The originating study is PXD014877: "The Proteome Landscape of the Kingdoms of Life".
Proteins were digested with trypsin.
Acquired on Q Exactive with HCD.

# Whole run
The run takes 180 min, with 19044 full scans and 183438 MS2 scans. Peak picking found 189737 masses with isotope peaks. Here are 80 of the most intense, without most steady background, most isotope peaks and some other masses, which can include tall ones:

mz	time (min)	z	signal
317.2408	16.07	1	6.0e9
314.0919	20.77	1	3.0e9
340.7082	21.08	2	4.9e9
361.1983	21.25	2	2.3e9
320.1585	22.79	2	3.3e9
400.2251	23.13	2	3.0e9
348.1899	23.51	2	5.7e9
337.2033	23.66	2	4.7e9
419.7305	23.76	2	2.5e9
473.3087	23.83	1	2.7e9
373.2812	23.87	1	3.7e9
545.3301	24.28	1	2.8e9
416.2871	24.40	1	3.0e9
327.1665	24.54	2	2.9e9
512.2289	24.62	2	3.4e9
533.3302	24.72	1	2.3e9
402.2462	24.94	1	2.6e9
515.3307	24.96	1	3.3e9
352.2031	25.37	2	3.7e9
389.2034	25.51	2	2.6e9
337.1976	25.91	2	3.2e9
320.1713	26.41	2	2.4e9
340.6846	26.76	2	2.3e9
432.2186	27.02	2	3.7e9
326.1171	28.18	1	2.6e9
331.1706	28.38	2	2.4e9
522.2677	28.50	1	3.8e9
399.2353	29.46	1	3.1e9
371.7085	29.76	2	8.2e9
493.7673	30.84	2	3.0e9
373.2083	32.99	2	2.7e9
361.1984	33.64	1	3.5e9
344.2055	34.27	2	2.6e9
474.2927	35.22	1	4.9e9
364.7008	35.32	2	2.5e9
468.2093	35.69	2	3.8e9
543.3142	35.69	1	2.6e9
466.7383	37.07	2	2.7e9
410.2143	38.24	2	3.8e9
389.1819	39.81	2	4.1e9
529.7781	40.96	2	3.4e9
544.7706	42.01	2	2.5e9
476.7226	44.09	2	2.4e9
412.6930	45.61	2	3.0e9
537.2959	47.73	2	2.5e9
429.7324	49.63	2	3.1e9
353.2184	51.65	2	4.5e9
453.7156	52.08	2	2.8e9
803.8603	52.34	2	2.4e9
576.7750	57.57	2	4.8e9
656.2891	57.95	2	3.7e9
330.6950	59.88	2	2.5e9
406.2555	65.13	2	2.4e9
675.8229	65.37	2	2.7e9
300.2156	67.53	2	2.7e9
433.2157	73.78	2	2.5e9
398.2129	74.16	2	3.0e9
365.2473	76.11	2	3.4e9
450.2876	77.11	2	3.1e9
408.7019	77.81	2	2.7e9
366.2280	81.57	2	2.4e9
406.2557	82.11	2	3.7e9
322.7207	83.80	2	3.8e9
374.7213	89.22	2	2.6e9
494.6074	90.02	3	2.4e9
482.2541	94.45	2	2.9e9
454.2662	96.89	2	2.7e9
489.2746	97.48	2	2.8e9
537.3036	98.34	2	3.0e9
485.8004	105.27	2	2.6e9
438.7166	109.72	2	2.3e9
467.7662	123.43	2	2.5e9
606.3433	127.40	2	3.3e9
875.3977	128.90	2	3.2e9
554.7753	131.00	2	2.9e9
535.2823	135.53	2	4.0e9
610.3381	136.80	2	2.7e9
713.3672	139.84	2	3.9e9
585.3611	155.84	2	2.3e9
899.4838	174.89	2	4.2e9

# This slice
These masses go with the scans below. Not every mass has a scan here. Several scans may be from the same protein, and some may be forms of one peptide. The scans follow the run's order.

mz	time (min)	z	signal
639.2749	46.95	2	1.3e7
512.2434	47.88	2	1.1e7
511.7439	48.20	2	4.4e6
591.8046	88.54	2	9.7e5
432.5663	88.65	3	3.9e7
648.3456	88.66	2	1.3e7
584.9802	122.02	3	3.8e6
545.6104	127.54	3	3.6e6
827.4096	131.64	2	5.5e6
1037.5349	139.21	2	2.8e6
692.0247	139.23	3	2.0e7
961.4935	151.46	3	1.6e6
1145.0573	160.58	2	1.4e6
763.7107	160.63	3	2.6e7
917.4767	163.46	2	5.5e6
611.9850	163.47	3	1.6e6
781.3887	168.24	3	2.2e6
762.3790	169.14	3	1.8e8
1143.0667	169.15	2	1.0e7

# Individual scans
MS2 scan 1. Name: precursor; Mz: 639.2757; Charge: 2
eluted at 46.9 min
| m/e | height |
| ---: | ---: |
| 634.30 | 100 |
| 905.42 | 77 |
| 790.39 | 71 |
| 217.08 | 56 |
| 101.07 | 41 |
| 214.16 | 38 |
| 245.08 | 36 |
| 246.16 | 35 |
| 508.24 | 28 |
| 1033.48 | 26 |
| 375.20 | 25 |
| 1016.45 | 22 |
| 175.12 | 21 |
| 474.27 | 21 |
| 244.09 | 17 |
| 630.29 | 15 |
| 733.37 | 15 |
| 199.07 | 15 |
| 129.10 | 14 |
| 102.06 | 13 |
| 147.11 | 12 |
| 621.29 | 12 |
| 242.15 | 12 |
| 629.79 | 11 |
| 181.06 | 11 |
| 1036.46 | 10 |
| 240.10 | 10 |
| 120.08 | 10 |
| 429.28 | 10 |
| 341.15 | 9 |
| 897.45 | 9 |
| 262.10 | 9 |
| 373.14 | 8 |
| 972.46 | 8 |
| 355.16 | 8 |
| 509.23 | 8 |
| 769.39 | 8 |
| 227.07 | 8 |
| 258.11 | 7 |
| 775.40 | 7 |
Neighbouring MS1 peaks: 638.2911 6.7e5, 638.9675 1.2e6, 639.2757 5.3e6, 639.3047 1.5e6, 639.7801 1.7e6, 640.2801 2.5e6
Interpretation: DEQDGVC[Carbamidomethyl]VEAR
Chance of being right: 99%
From: G-patch domain containing 4/pseudo (GPATCH4, A0A8V1AC52)
Assigned peaks: 101.07 Imm-Q; 102.06 Imm-E; 175.12 y1; 217.08 a2; 227.07 b2-H2O; 240.10 int(EQ-H2O); 244.09 int(QD); 245.08 b2; 246.16 y2; 258.11 int(EQ); 373.14 b3; 375.20 y3; 474.27 y4; 508.24 y9-H2O 2+; 634.30 y5; 733.37 y6; 790.39 y7; 905.42 y8; 1016.45 y9-NH3; 1033.48 y9

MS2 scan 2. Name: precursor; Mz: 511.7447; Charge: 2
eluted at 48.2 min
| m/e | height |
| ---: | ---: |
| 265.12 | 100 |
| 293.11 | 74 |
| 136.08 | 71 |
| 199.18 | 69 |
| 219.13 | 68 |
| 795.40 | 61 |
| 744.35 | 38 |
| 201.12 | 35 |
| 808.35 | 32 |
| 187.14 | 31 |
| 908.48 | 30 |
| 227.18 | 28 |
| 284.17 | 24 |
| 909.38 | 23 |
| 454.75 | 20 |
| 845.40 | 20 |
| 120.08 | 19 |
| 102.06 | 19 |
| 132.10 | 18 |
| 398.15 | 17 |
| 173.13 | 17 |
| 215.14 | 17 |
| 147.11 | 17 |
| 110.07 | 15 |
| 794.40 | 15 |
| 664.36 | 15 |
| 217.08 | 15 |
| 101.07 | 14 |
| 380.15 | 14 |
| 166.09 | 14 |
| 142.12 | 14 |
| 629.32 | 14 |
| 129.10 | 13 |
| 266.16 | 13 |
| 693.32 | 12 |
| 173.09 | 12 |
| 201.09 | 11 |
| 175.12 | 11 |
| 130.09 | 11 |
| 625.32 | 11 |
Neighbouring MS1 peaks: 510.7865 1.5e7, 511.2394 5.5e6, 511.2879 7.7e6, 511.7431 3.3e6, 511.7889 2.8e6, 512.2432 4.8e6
Interpretation: LTDEELM[Oxidation]R
Chance of being right: 65%
Close rivals: ISEEEM[Oxidation]LR - 5%
Different peptides fit this precursor.
From: G-patch domain containing 4/pseudo (GPATCH4, A0A8V1AC52), if the peptide is right
Assigned peaks (top candidate): 102.06 Imm-E; 175.12 y1; 187.14 a2; 215.14 b2; 629.32 y5-CH4SO; 693.32 y5; 744.35 y6-CH4SO; 808.35 y6; 845.40 y7-CH4SO; 909.38 y7

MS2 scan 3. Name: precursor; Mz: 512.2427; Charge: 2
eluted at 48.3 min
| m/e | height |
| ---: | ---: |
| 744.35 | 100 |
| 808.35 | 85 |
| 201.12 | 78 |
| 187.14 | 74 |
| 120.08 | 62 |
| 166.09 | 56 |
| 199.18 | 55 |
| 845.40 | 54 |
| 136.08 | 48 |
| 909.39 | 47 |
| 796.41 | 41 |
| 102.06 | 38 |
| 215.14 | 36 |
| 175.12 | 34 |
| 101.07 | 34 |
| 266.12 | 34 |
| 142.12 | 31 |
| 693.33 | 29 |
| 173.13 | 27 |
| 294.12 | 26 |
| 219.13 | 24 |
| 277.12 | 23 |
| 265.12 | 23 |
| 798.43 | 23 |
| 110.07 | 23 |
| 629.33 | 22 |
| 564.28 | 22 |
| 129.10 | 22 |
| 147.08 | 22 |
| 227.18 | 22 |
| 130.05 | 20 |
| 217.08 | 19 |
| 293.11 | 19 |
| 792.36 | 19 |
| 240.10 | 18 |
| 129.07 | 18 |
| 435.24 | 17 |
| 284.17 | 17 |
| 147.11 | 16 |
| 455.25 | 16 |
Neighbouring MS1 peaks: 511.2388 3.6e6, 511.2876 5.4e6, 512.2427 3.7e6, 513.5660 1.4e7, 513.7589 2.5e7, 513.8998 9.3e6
Interpretation: LTDEELM[Oxidation]R via the M+1 peak
Chance of being right: 90%
From: G-patch domain containing 4/pseudo (GPATCH4, A0A8V1AC52)
Assigned peaks: 102.06 Imm-E; 175.12 y1; 187.14 a2; 215.14 b2; 435.24 y3; 564.28 y4; 629.33 y5-CH4SO; 693.33 y5; 744.35 y6-CH4SO; 808.35 y6; 845.40 y7-CH4SO

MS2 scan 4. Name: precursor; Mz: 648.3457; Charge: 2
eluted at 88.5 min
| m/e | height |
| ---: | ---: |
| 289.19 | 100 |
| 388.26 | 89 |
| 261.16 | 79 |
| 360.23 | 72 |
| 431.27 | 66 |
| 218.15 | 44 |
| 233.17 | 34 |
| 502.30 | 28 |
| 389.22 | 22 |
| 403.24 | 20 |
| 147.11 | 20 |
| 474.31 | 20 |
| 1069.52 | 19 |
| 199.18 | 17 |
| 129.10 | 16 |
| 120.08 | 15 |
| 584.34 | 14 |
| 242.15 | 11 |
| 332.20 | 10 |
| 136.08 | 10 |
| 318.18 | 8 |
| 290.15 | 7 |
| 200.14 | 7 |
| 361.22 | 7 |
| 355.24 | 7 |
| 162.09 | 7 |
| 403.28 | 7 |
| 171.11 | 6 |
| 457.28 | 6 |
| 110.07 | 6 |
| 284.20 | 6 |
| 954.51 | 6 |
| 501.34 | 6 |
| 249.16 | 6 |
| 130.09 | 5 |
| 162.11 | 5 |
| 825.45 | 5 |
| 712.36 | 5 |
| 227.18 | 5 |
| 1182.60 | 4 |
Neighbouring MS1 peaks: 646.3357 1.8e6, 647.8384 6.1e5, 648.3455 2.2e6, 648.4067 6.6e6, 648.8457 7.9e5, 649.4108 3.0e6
Interpretation: ILDEIEEHGIK
Chance of being right: 90%
From: Septin (SEPTIN2, A0A8V1A0E1)
Assigned peaks: 110.07 Imm-H; 129.10 y1-H2O; 130.09 y1-NH3; 147.11 y1; 199.18 a2; 227.18 b2; 712.36 y6; 825.45 y7; 1069.52 y9; 1182.60 y10

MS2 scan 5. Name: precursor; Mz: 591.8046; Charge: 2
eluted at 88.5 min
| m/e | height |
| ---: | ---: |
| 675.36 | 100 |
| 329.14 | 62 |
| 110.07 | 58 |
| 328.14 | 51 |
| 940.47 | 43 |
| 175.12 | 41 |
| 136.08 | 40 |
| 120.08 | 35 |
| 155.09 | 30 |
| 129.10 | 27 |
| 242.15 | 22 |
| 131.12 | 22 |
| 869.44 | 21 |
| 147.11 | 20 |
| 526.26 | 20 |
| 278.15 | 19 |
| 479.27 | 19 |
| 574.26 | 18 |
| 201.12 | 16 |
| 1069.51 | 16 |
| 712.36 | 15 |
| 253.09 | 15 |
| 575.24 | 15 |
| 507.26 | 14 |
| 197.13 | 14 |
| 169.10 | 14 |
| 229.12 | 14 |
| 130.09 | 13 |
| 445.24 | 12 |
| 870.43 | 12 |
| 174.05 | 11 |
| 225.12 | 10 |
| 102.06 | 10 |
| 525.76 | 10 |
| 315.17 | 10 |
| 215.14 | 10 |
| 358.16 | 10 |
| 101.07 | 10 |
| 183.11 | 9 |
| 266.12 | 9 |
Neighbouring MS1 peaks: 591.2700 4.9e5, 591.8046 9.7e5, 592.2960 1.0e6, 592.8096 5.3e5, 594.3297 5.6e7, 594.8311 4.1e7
Against scan 4, this peptide measures about 113.08 Da lighter. Shared peaks include scan 4's y1, y6 and y9.
Interpretation: LDEIEEHGIK
Chance of being right: 80%
From: Septin (SEPTIN2, A0A8V1A0E1), if the peptide is right
Assigned peaks: 102.06 Imm-E; 110.07 Imm-H; 129.10 y1-H2O; 130.09 y1-NH3; 147.11 y1; 201.12 a2; 229.12 b2; 358.16 b3; 526.26 y9-H2O 2+; 712.36 y6; 1069.51 y9

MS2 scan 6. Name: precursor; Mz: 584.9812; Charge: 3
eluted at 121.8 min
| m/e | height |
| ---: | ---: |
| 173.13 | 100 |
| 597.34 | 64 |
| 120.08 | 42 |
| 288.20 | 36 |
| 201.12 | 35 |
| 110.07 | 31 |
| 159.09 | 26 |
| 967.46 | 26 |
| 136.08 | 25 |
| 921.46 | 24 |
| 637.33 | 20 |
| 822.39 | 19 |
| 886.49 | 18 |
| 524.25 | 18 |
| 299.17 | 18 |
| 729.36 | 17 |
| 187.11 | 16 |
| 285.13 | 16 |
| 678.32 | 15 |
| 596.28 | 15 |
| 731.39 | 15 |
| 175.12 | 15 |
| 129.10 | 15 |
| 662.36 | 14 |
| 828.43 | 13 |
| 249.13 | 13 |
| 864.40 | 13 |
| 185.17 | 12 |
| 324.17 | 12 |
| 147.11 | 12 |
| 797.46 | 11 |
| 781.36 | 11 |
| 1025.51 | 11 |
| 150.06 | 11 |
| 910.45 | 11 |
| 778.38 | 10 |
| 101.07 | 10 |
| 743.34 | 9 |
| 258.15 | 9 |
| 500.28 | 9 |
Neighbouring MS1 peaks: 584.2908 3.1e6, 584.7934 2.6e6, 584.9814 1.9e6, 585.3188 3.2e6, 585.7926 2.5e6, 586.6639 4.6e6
Interpretation: IYHSDIVQSLPPDLR
Chance of being right: 99%
From: U4/U6 small nuclear ribonucleoprotein Prp31 (PRPF31, Q8WWY3, Homo sapiens)
Assigned peaks: 101.07 Imm-Q; 110.07 Imm-H; 136.08 Imm-Y; 175.12 y1; 288.20 y2; 299.17 y5 2+; 500.28 y4; 597.34 y5; 729.36 b6; 797.46 y7; 828.43 b7; 1025.51 b9-H2O

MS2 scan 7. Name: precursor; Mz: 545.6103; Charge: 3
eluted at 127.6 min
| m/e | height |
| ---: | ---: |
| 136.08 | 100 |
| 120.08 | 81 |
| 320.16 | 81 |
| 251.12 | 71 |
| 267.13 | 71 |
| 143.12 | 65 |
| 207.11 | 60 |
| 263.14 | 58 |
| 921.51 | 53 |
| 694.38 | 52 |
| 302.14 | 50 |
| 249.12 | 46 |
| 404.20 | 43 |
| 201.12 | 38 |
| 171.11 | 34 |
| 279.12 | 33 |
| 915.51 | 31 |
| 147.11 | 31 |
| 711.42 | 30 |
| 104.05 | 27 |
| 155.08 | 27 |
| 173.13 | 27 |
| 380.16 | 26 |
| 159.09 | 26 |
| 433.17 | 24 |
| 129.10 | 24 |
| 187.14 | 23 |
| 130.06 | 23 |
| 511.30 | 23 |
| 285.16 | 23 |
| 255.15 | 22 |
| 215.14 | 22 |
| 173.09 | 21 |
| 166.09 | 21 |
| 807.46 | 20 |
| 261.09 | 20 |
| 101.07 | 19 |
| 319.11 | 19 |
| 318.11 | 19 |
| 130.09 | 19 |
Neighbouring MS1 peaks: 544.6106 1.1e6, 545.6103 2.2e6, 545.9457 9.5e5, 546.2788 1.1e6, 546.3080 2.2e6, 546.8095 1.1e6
Interpretation: AYQEDLGFSLGHLGK
Chance of being right: 80%
From: U4/U6 small nuclear ribonucleoprotein Prp31 (PRPF31, Q8WWY3, Homo sapiens), if the peptide is right
Assigned peaks: 101.07 Imm-Q; 120.08 Imm-F; 129.10 y1-H2O; 130.09 y1-NH3; 136.08 Imm-Y; 147.11 y1; 207.11 a2; 511.30 y5; 694.38 y7-NH3; 711.42 y7; 915.51 y9

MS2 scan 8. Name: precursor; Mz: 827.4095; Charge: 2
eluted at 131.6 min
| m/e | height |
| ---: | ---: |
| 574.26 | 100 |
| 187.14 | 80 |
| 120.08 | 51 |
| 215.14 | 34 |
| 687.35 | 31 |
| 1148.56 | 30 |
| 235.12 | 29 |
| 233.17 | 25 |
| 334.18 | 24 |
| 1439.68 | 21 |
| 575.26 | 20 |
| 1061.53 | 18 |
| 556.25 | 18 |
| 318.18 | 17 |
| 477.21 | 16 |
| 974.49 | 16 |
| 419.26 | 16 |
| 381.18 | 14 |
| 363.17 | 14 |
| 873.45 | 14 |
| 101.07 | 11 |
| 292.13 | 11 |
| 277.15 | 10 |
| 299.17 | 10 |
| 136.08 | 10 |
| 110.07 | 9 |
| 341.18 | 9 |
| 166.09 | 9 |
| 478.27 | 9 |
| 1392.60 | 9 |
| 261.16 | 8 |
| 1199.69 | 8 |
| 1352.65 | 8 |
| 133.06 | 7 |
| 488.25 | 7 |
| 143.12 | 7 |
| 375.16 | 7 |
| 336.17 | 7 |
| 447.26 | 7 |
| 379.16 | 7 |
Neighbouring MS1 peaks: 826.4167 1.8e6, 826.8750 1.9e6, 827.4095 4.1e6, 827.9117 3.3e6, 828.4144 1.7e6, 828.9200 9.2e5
Interpretation: TLSGFSSTSVLPHTGY
Chance of being right: 99%
From: U4/U6 small nuclear ribonucleoprotein Prp31 (PRPF31, Q8WWY3, Homo sapiens)
Assigned peaks: 110.07 Imm-H; 120.08 Imm-F; 136.08 Imm-Y; 187.14 a2; 215.14 b2; 235.12 int(PH); 292.13 int(SGF); 336.17 int(PHT); 341.18 b4-H2O; 379.16 int(SGFS); 477.21 y4; 488.25 b5-H2O; 556.25 y5-H2O; 574.26 y5; 687.35 y6; 873.45 y8; 974.49 y9; 1061.53 y10; 1148.56 y11; 1352.65 y13; 1439.68 y14

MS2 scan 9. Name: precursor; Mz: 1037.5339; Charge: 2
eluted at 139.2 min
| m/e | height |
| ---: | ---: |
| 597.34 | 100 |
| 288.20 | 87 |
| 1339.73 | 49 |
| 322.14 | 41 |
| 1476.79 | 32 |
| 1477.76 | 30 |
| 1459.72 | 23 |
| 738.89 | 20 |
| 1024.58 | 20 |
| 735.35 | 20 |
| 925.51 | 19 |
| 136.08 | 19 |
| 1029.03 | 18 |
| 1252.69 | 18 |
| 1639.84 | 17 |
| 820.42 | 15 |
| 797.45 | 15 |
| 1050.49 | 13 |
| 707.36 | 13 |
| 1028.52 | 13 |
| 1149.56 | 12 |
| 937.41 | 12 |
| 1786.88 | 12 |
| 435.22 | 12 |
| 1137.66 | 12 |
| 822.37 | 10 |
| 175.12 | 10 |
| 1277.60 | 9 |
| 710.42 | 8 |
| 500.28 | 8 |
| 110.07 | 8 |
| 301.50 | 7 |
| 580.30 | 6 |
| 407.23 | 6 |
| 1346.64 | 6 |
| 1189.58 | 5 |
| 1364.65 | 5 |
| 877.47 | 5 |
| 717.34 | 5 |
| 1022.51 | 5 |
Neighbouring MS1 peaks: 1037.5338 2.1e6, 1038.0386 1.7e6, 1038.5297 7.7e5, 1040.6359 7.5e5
Against scan 6, the neutral mass is about 321.13 Da heavier. The peaks in common include scan 6's y1, y2, y4, y5 and y7. Shifted by that mass: that scan's b6 to 1050.49 (b9 here), b7 to 1149.56 (b10 here).
Interpretation: TGYIYHSDIVQSLPPDLR
Chance of being right: 99%
From: U4/U6 small nuclear ribonucleoprotein Prp31 (PRPF31, Q8WWY3, Homo sapiens)
Assigned peaks: 110.07 Imm-H; 136.08 Imm-Y; 175.12 y1; 288.20 y2; 322.14 b3; 407.23 a4; 435.22 b4; 500.28 y4; 580.30 y5-NH3; 597.34 y5; 707.36 a6; 710.42 y6; 717.34 b6-H2O; 735.35 b6; 738.89 y13 2+; 797.45 y7; 820.42 y14 2+; 822.37 b7; 925.51 y8; 937.41 b8; 1024.58 y9; 1028.52 parent-H2O 2+; 1029.03 parent-NH3 2+; 1050.49 b9; 1137.66 y10; 1149.56 b10; 1252.69 y11; 1339.73 y12; 1346.64 b12-H2O; 1364.65 b12; 1459.72 b13-H2O; 1476.79 y13; 1639.84 y14; 1786.88 b16

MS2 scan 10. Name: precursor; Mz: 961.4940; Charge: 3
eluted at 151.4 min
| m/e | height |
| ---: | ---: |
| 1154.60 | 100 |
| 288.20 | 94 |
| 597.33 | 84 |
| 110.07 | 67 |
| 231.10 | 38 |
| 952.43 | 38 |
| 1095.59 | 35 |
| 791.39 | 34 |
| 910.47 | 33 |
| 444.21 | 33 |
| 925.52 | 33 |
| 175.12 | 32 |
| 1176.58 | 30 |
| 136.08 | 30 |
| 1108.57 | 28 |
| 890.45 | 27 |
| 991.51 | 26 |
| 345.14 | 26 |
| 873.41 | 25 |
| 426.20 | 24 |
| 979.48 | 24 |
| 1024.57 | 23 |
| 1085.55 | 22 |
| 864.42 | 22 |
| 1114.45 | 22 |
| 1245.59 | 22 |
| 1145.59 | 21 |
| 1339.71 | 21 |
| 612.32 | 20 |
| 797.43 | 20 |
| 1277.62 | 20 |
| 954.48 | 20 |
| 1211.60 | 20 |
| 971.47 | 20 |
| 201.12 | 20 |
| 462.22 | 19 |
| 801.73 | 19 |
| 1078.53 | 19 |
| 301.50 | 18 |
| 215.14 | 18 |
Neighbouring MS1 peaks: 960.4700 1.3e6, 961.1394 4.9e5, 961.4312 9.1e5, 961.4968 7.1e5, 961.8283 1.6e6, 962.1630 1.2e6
Against scan 9, the neutral mass is about 808.41 Da heavier. Shared peaks include that scan's y1, y2, y5, y8, y9 and y12.
Interpretation: SSTSVLPHTGYIYHSDIVQSLPPDLR
Chance of being right: 90%
From: U4/U6 small nuclear ribonucleoprotein Prp31 (PRPF31, Q8WWY3, Homo sapiens)
Assigned peaks: 110.07 Imm-H; 136.08 Imm-Y; 175.12 y1; 201.12 int(SL); 288.20 y2; 345.14 b4-H2O; 444.21 b5-H2O; 462.22 b5; 597.33 y5; 791.39 b8-H2O; 864.42 b16-H2O 2+; 873.41 b16 2+; 910.47 b9; 925.52 y8; 979.48 b18 2+; 1024.57 y9; 1078.53 b20-NH3 2+; 1145.59 y20-H2O 2+; 1154.60 y20 2+; 1339.71 y12

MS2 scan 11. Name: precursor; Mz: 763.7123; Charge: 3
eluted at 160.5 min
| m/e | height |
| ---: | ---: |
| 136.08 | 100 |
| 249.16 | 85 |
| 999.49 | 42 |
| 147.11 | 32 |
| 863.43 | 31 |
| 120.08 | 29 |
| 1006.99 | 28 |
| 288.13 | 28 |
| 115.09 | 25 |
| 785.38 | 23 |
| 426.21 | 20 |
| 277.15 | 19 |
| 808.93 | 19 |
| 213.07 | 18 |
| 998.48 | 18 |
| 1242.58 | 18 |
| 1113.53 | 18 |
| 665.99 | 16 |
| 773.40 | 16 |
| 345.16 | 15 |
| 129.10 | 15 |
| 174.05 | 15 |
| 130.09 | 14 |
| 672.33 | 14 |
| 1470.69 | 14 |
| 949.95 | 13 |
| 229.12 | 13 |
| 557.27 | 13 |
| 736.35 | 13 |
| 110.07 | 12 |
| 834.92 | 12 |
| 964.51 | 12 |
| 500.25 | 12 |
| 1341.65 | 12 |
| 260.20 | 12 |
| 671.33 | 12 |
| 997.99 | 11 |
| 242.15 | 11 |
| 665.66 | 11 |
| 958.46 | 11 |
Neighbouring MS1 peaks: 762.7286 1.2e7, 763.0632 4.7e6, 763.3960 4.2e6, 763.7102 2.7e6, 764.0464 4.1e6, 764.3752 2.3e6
Interpretation: LYPW[Trp->Kynurenin]GVVEVENPEHNDFLK
Chance of being right: 90%
From: Septin (SEPTIN2, A0A8V1A0E1)
Assigned peaks: 110.07 Imm-H; 120.08 Imm-F; 129.10 y1-H2O; 130.09 y1-NH3; 136.08 Imm-Y; 147.11 y1; 229.12 int(VE); 249.16 a2; 260.20 y2; 277.15 b2; 288.13 int(PW[Trp->Kynurenin]); 345.16 int(PW[Trp->Kynurenin]G); 500.25 y8 2+; 557.27 y9 2+; 671.33 y11 2+; 672.33 int(PW[Trp->Kynurenin]GVVE); 773.40 y6; 785.38 y13 2+; 834.92 y14 2+; 863.43 y15 2+; 949.95 y16-NH3 2+; 958.46 y16 2+; 997.99 y17-H2O 2+; 998.48 y17-NH3 2+; 999.49 y8; 1006.99 y17 2+; 1113.53 y9; 1242.58 y10; 1341.65 y11; 1470.69 y12

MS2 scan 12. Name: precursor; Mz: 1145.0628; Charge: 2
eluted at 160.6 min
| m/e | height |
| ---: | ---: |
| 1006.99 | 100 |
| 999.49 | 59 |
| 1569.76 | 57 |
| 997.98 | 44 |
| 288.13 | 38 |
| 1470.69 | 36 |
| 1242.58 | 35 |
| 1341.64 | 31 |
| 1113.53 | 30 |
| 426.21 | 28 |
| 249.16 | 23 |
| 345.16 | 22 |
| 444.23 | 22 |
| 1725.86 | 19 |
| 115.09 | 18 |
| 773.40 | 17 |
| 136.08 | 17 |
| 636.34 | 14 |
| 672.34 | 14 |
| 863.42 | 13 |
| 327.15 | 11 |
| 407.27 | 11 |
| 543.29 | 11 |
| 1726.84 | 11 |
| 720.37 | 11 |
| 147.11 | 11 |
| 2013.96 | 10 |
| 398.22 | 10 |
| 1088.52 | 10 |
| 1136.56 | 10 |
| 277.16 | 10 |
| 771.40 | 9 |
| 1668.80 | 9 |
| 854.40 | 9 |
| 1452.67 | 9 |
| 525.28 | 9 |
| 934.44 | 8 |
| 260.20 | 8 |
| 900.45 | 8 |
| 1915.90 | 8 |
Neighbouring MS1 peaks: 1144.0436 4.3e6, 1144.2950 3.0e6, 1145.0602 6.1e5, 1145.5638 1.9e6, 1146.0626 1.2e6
Same neutral mass as scan 11, at another charge and at about the same time. Recurring here: that scan's y6, y8, y9, y10, y11, y12, y15 2+ and y17 2+.
Interpretation: LYPW[Trp->Kynurenin]GVVEVENPEHNDFLK
Chance of being right: 90%
From: Septin (SEPTIN2, A0A8V1A0E1)
Assigned peaks: 136.08 Imm-Y; 147.11 y1; 249.16 a2; 260.20 y2; 277.16 b2; 288.13 int(PW[Trp->Kynurenin]); 345.16 int(PW[Trp->Kynurenin]G); 407.27 y3; 444.23 int(PW[Trp->Kynurenin]GV); 543.29 int(PW[Trp->Kynurenin]GVV); 636.34 y5; 672.34 int(PW[Trp->Kynurenin]GVVE); 720.37 b6; 773.40 y6; 863.42 y15 2+; 997.98 y17-H2O 2+; 999.49 y8; 1006.99 y17 2+; 1088.52 y18 2+; 1113.53 y9; 1136.56 parent-NH3 2+; 1242.58 y10; 1341.64 y11; 1452.67 y12-H2O; 1470.69 y12; 1569.76 y13; 1668.80 y14; 1725.86 y15; 1915.90 y16

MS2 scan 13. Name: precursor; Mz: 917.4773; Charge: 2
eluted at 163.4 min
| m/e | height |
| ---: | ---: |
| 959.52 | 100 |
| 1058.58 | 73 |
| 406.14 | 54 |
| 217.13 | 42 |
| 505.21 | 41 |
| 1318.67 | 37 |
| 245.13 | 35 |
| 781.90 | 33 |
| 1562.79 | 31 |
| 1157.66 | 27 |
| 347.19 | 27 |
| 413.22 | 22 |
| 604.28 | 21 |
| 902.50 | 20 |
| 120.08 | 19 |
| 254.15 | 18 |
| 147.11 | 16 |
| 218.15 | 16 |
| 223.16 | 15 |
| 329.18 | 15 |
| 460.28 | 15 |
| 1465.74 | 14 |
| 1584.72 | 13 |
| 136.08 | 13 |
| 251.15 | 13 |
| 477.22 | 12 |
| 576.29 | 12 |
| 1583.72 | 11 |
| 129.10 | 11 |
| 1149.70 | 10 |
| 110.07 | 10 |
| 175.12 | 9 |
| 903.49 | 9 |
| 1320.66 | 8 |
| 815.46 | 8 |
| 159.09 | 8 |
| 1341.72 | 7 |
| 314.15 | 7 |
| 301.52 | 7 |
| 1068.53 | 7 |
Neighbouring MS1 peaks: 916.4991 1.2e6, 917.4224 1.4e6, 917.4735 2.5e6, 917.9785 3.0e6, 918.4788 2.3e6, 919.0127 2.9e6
Interpretation: unassigned

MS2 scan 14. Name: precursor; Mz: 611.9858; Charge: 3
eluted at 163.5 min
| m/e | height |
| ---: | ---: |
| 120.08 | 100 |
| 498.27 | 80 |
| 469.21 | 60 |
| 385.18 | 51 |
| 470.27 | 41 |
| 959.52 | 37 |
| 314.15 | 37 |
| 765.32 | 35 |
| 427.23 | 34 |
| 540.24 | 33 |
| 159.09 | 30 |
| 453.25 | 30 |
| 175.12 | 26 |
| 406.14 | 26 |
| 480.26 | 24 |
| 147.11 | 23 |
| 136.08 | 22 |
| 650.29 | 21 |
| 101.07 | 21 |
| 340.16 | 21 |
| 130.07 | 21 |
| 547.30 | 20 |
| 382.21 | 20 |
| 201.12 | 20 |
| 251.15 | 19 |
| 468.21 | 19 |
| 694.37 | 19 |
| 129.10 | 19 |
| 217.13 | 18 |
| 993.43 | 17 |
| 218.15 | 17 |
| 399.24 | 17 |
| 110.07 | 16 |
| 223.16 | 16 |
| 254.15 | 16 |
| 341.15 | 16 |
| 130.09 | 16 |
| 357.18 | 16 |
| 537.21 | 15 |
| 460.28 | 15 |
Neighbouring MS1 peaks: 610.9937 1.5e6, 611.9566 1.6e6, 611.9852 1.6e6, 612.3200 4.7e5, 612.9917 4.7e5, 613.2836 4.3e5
Interpretation: ASIPFC[Carbamidomethyl]VVGSNQLIEAK via the M+1 peak
Chance of being right: 60%
Close rivals: ASIPFC[Carbamidomethyl]VVGSN[Deamidated]QLIEAK - 10%
A deamidated peptide is hard to tell from a heavier isotope of the unmodified one.
From: Septin (SEPTIN2, A0A8V1A0E1), if the peptide is right
Assigned peaks (top candidate): 101.07 Imm-Q; 120.08 Imm-F; 129.10 y1-H2O; 130.09 y1-NH3; 147.11 y1; 201.12 y2-NH3; 218.15 y2; 254.15 b3-H2O; 399.24 y7-H2O 2+; 460.28 y4; 480.26 y9 2+; 498.27 b5-H2O; 959.52 y9

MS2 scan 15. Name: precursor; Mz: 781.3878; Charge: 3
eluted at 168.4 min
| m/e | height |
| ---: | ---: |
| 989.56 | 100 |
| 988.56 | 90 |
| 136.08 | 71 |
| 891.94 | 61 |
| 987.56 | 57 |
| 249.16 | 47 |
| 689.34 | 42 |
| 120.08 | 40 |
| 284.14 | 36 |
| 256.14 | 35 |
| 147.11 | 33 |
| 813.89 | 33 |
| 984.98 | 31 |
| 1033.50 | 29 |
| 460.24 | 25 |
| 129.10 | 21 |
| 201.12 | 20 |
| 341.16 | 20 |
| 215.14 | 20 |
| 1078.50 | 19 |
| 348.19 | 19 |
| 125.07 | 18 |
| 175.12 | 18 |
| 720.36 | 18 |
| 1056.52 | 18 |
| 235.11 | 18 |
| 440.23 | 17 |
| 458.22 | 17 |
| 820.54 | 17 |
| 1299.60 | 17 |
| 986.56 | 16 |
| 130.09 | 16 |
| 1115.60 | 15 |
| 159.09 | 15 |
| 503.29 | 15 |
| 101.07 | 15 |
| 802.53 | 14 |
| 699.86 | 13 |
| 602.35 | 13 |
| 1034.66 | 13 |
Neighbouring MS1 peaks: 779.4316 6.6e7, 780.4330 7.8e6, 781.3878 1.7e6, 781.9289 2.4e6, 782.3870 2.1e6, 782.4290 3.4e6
Interpretation: LYPWGVVEVENPEH[Carbamidomethyl]NDFLK
Chance of being right: 30%
Close rivals: LYPWGVVEVENPE[Carbamidomethyl]HNDFLK - 5%
The fragments leave the site open.
From: Septin (SEPTIN2, A0A8V1A0E1), if the peptide is right
Assigned peaks (top candidate): 120.08 Imm-F; 129.10 y1-H2O; 130.09 y1-NH3; 136.08 Imm-Y; 147.11 y1; 159.09 Imm-W; 249.16 a2; 440.23 int(PWGV); 689.34 y17 3+; 813.89 y13 2+; 891.94 y15 2+; 984.98 y16 2+; 1033.50 y17 2+; 1056.52 y8; 1299.60 y10

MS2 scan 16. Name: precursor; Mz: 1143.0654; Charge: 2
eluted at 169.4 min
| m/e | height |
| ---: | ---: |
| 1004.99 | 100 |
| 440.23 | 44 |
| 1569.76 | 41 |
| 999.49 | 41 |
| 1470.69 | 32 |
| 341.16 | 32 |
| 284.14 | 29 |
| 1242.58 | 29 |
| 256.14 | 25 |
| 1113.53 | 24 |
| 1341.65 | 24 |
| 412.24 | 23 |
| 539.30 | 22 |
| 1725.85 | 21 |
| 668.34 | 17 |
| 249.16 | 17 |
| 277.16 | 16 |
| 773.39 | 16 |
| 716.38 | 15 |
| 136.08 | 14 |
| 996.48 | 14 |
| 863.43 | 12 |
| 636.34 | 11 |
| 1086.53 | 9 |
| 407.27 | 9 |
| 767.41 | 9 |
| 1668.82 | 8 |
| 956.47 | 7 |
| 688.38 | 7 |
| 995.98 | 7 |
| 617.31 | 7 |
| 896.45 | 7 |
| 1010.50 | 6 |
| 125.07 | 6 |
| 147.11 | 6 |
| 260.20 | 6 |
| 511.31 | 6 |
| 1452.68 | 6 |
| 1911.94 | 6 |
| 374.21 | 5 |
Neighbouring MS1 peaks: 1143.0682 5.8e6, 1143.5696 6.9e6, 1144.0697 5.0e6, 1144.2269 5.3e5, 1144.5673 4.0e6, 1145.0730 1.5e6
Compared with scan 12, this peptide measures about 3.99 Da lighter. Shared peaks include that scan's y9, y10, y11, y12, y13, y14, y15 and y15 2+. Shifted by that mass, divided by the ion's charge: scan 12's b6 to 716.38, y16 to 1911.94, y17 2+ to 1004.99, y18 2+ to 1086.53.
Interpretation: LYPWGVVEVENPEHNDFLK
Chance of being right: 99%
From: Septin (SEPTIN2, A0A8V1A0E1)
Assigned peaks: 136.08 Imm-Y; 147.11 y1; 249.16 a2; 256.14 int(PW-CO); 260.20 y2; 277.16 b2; 284.14 int(PW); 341.16 int(PWG); 374.21 b3; 407.27 y3; 440.23 int(PWGV); 539.30 int(PWGVV); 617.31 b5; 636.34 y5; 668.34 int(PWGVVE); 688.38 a6; 716.38 b6; 773.39 y6; 863.43 y15 2+; 956.47 y16 2+; 995.98 y17-H2O 2+; 996.48 y17-NH3 2+; 999.49 y8; 1004.99 y17 2+; 1086.53 y18 2+; 1113.53 y9; 1242.58 y10; 1341.65 y11; 1452.68 y12-H2O; 1470.69 y12; 1569.76 y13; 1668.82 y14; 1725.85 y15; 1911.94 y16

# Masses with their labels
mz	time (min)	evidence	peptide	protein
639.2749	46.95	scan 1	DEQDGVC[Carbamidomethyl]VEAR	GPATCH4
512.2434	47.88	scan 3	LTDEELM[Oxidation]R via the M+1 peak	GPATCH4
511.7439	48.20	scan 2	LTDEELM[Oxidation]R (uncertain)	GPATCH4, if the peptide is right
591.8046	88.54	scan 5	LDEIEEHGIK (uncertain)	SEPTIN2, if the peptide is right
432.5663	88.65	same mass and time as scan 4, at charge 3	ILDEIEEHGIK	SEPTIN2
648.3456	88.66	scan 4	ILDEIEEHGIK	SEPTIN2
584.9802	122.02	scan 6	IYHSDIVQSLPPDLR	PRPF31
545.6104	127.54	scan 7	AYQEDLGFSLGHLGK (uncertain)	PRPF31, if the peptide is right
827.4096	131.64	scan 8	TLSGFSSTSVLPHTGY	PRPF31
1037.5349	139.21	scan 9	TGYIYHSDIVQSLPPDLR	PRPF31
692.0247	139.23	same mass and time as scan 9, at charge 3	TGYIYHSDIVQSLPPDLR	PRPF31
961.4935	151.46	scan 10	SSTSVLPHTGYIYHSDIVQSLPPDLR	PRPF31
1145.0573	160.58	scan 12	LYPW[Trp->Kynurenin]GVVEVENPEHNDFLK	SEPTIN2
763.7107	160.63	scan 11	LYPW[Trp->Kynurenin]GVVEVENPEHNDFLK	SEPTIN2
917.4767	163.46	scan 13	unknown	-
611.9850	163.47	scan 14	ASIPFC[Carbamidomethyl]VVGSNQLIEAK via the M+1 peak (uncertain)	SEPTIN2, if the peptide is right
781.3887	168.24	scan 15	LYPWGVVEVENPEH[Carbamidomethyl]NDFLK (only a guess)	SEPTIN2, if the peptide is right
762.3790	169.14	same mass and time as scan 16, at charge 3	LYPWGVVEVENPEHNDFLK	SEPTIN2
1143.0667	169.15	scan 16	LYPWGVVEVENPEHNDFLK	SEPTIN2

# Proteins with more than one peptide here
- Scans 1 and 3: 2 peptides of G-patch domain containing 4/pseudo (GPATCH4, A0A8V1AC52). These scans cover residues 109-119 and 184-191 of its 341 residues. Scan 2 may belong here too.
- Scans 4, 11, 12 and 16: 2 peptides of Septin (SEPTIN2, A0A8V1A0E1). These scans cover residues 199-209 and 257-275 of its 374 residues. Scans 5, 14 and 15 may belong here too.
- Scans 6, 8, 9 and 10: 4 peptides of U4/U6 small nuclear ribonucleoprotein Prp31 (PRPF31, Q8WWY3, Homo sapiens). These scans cover residues 258-288 of its 499 residues. Scan 7 may belong here too.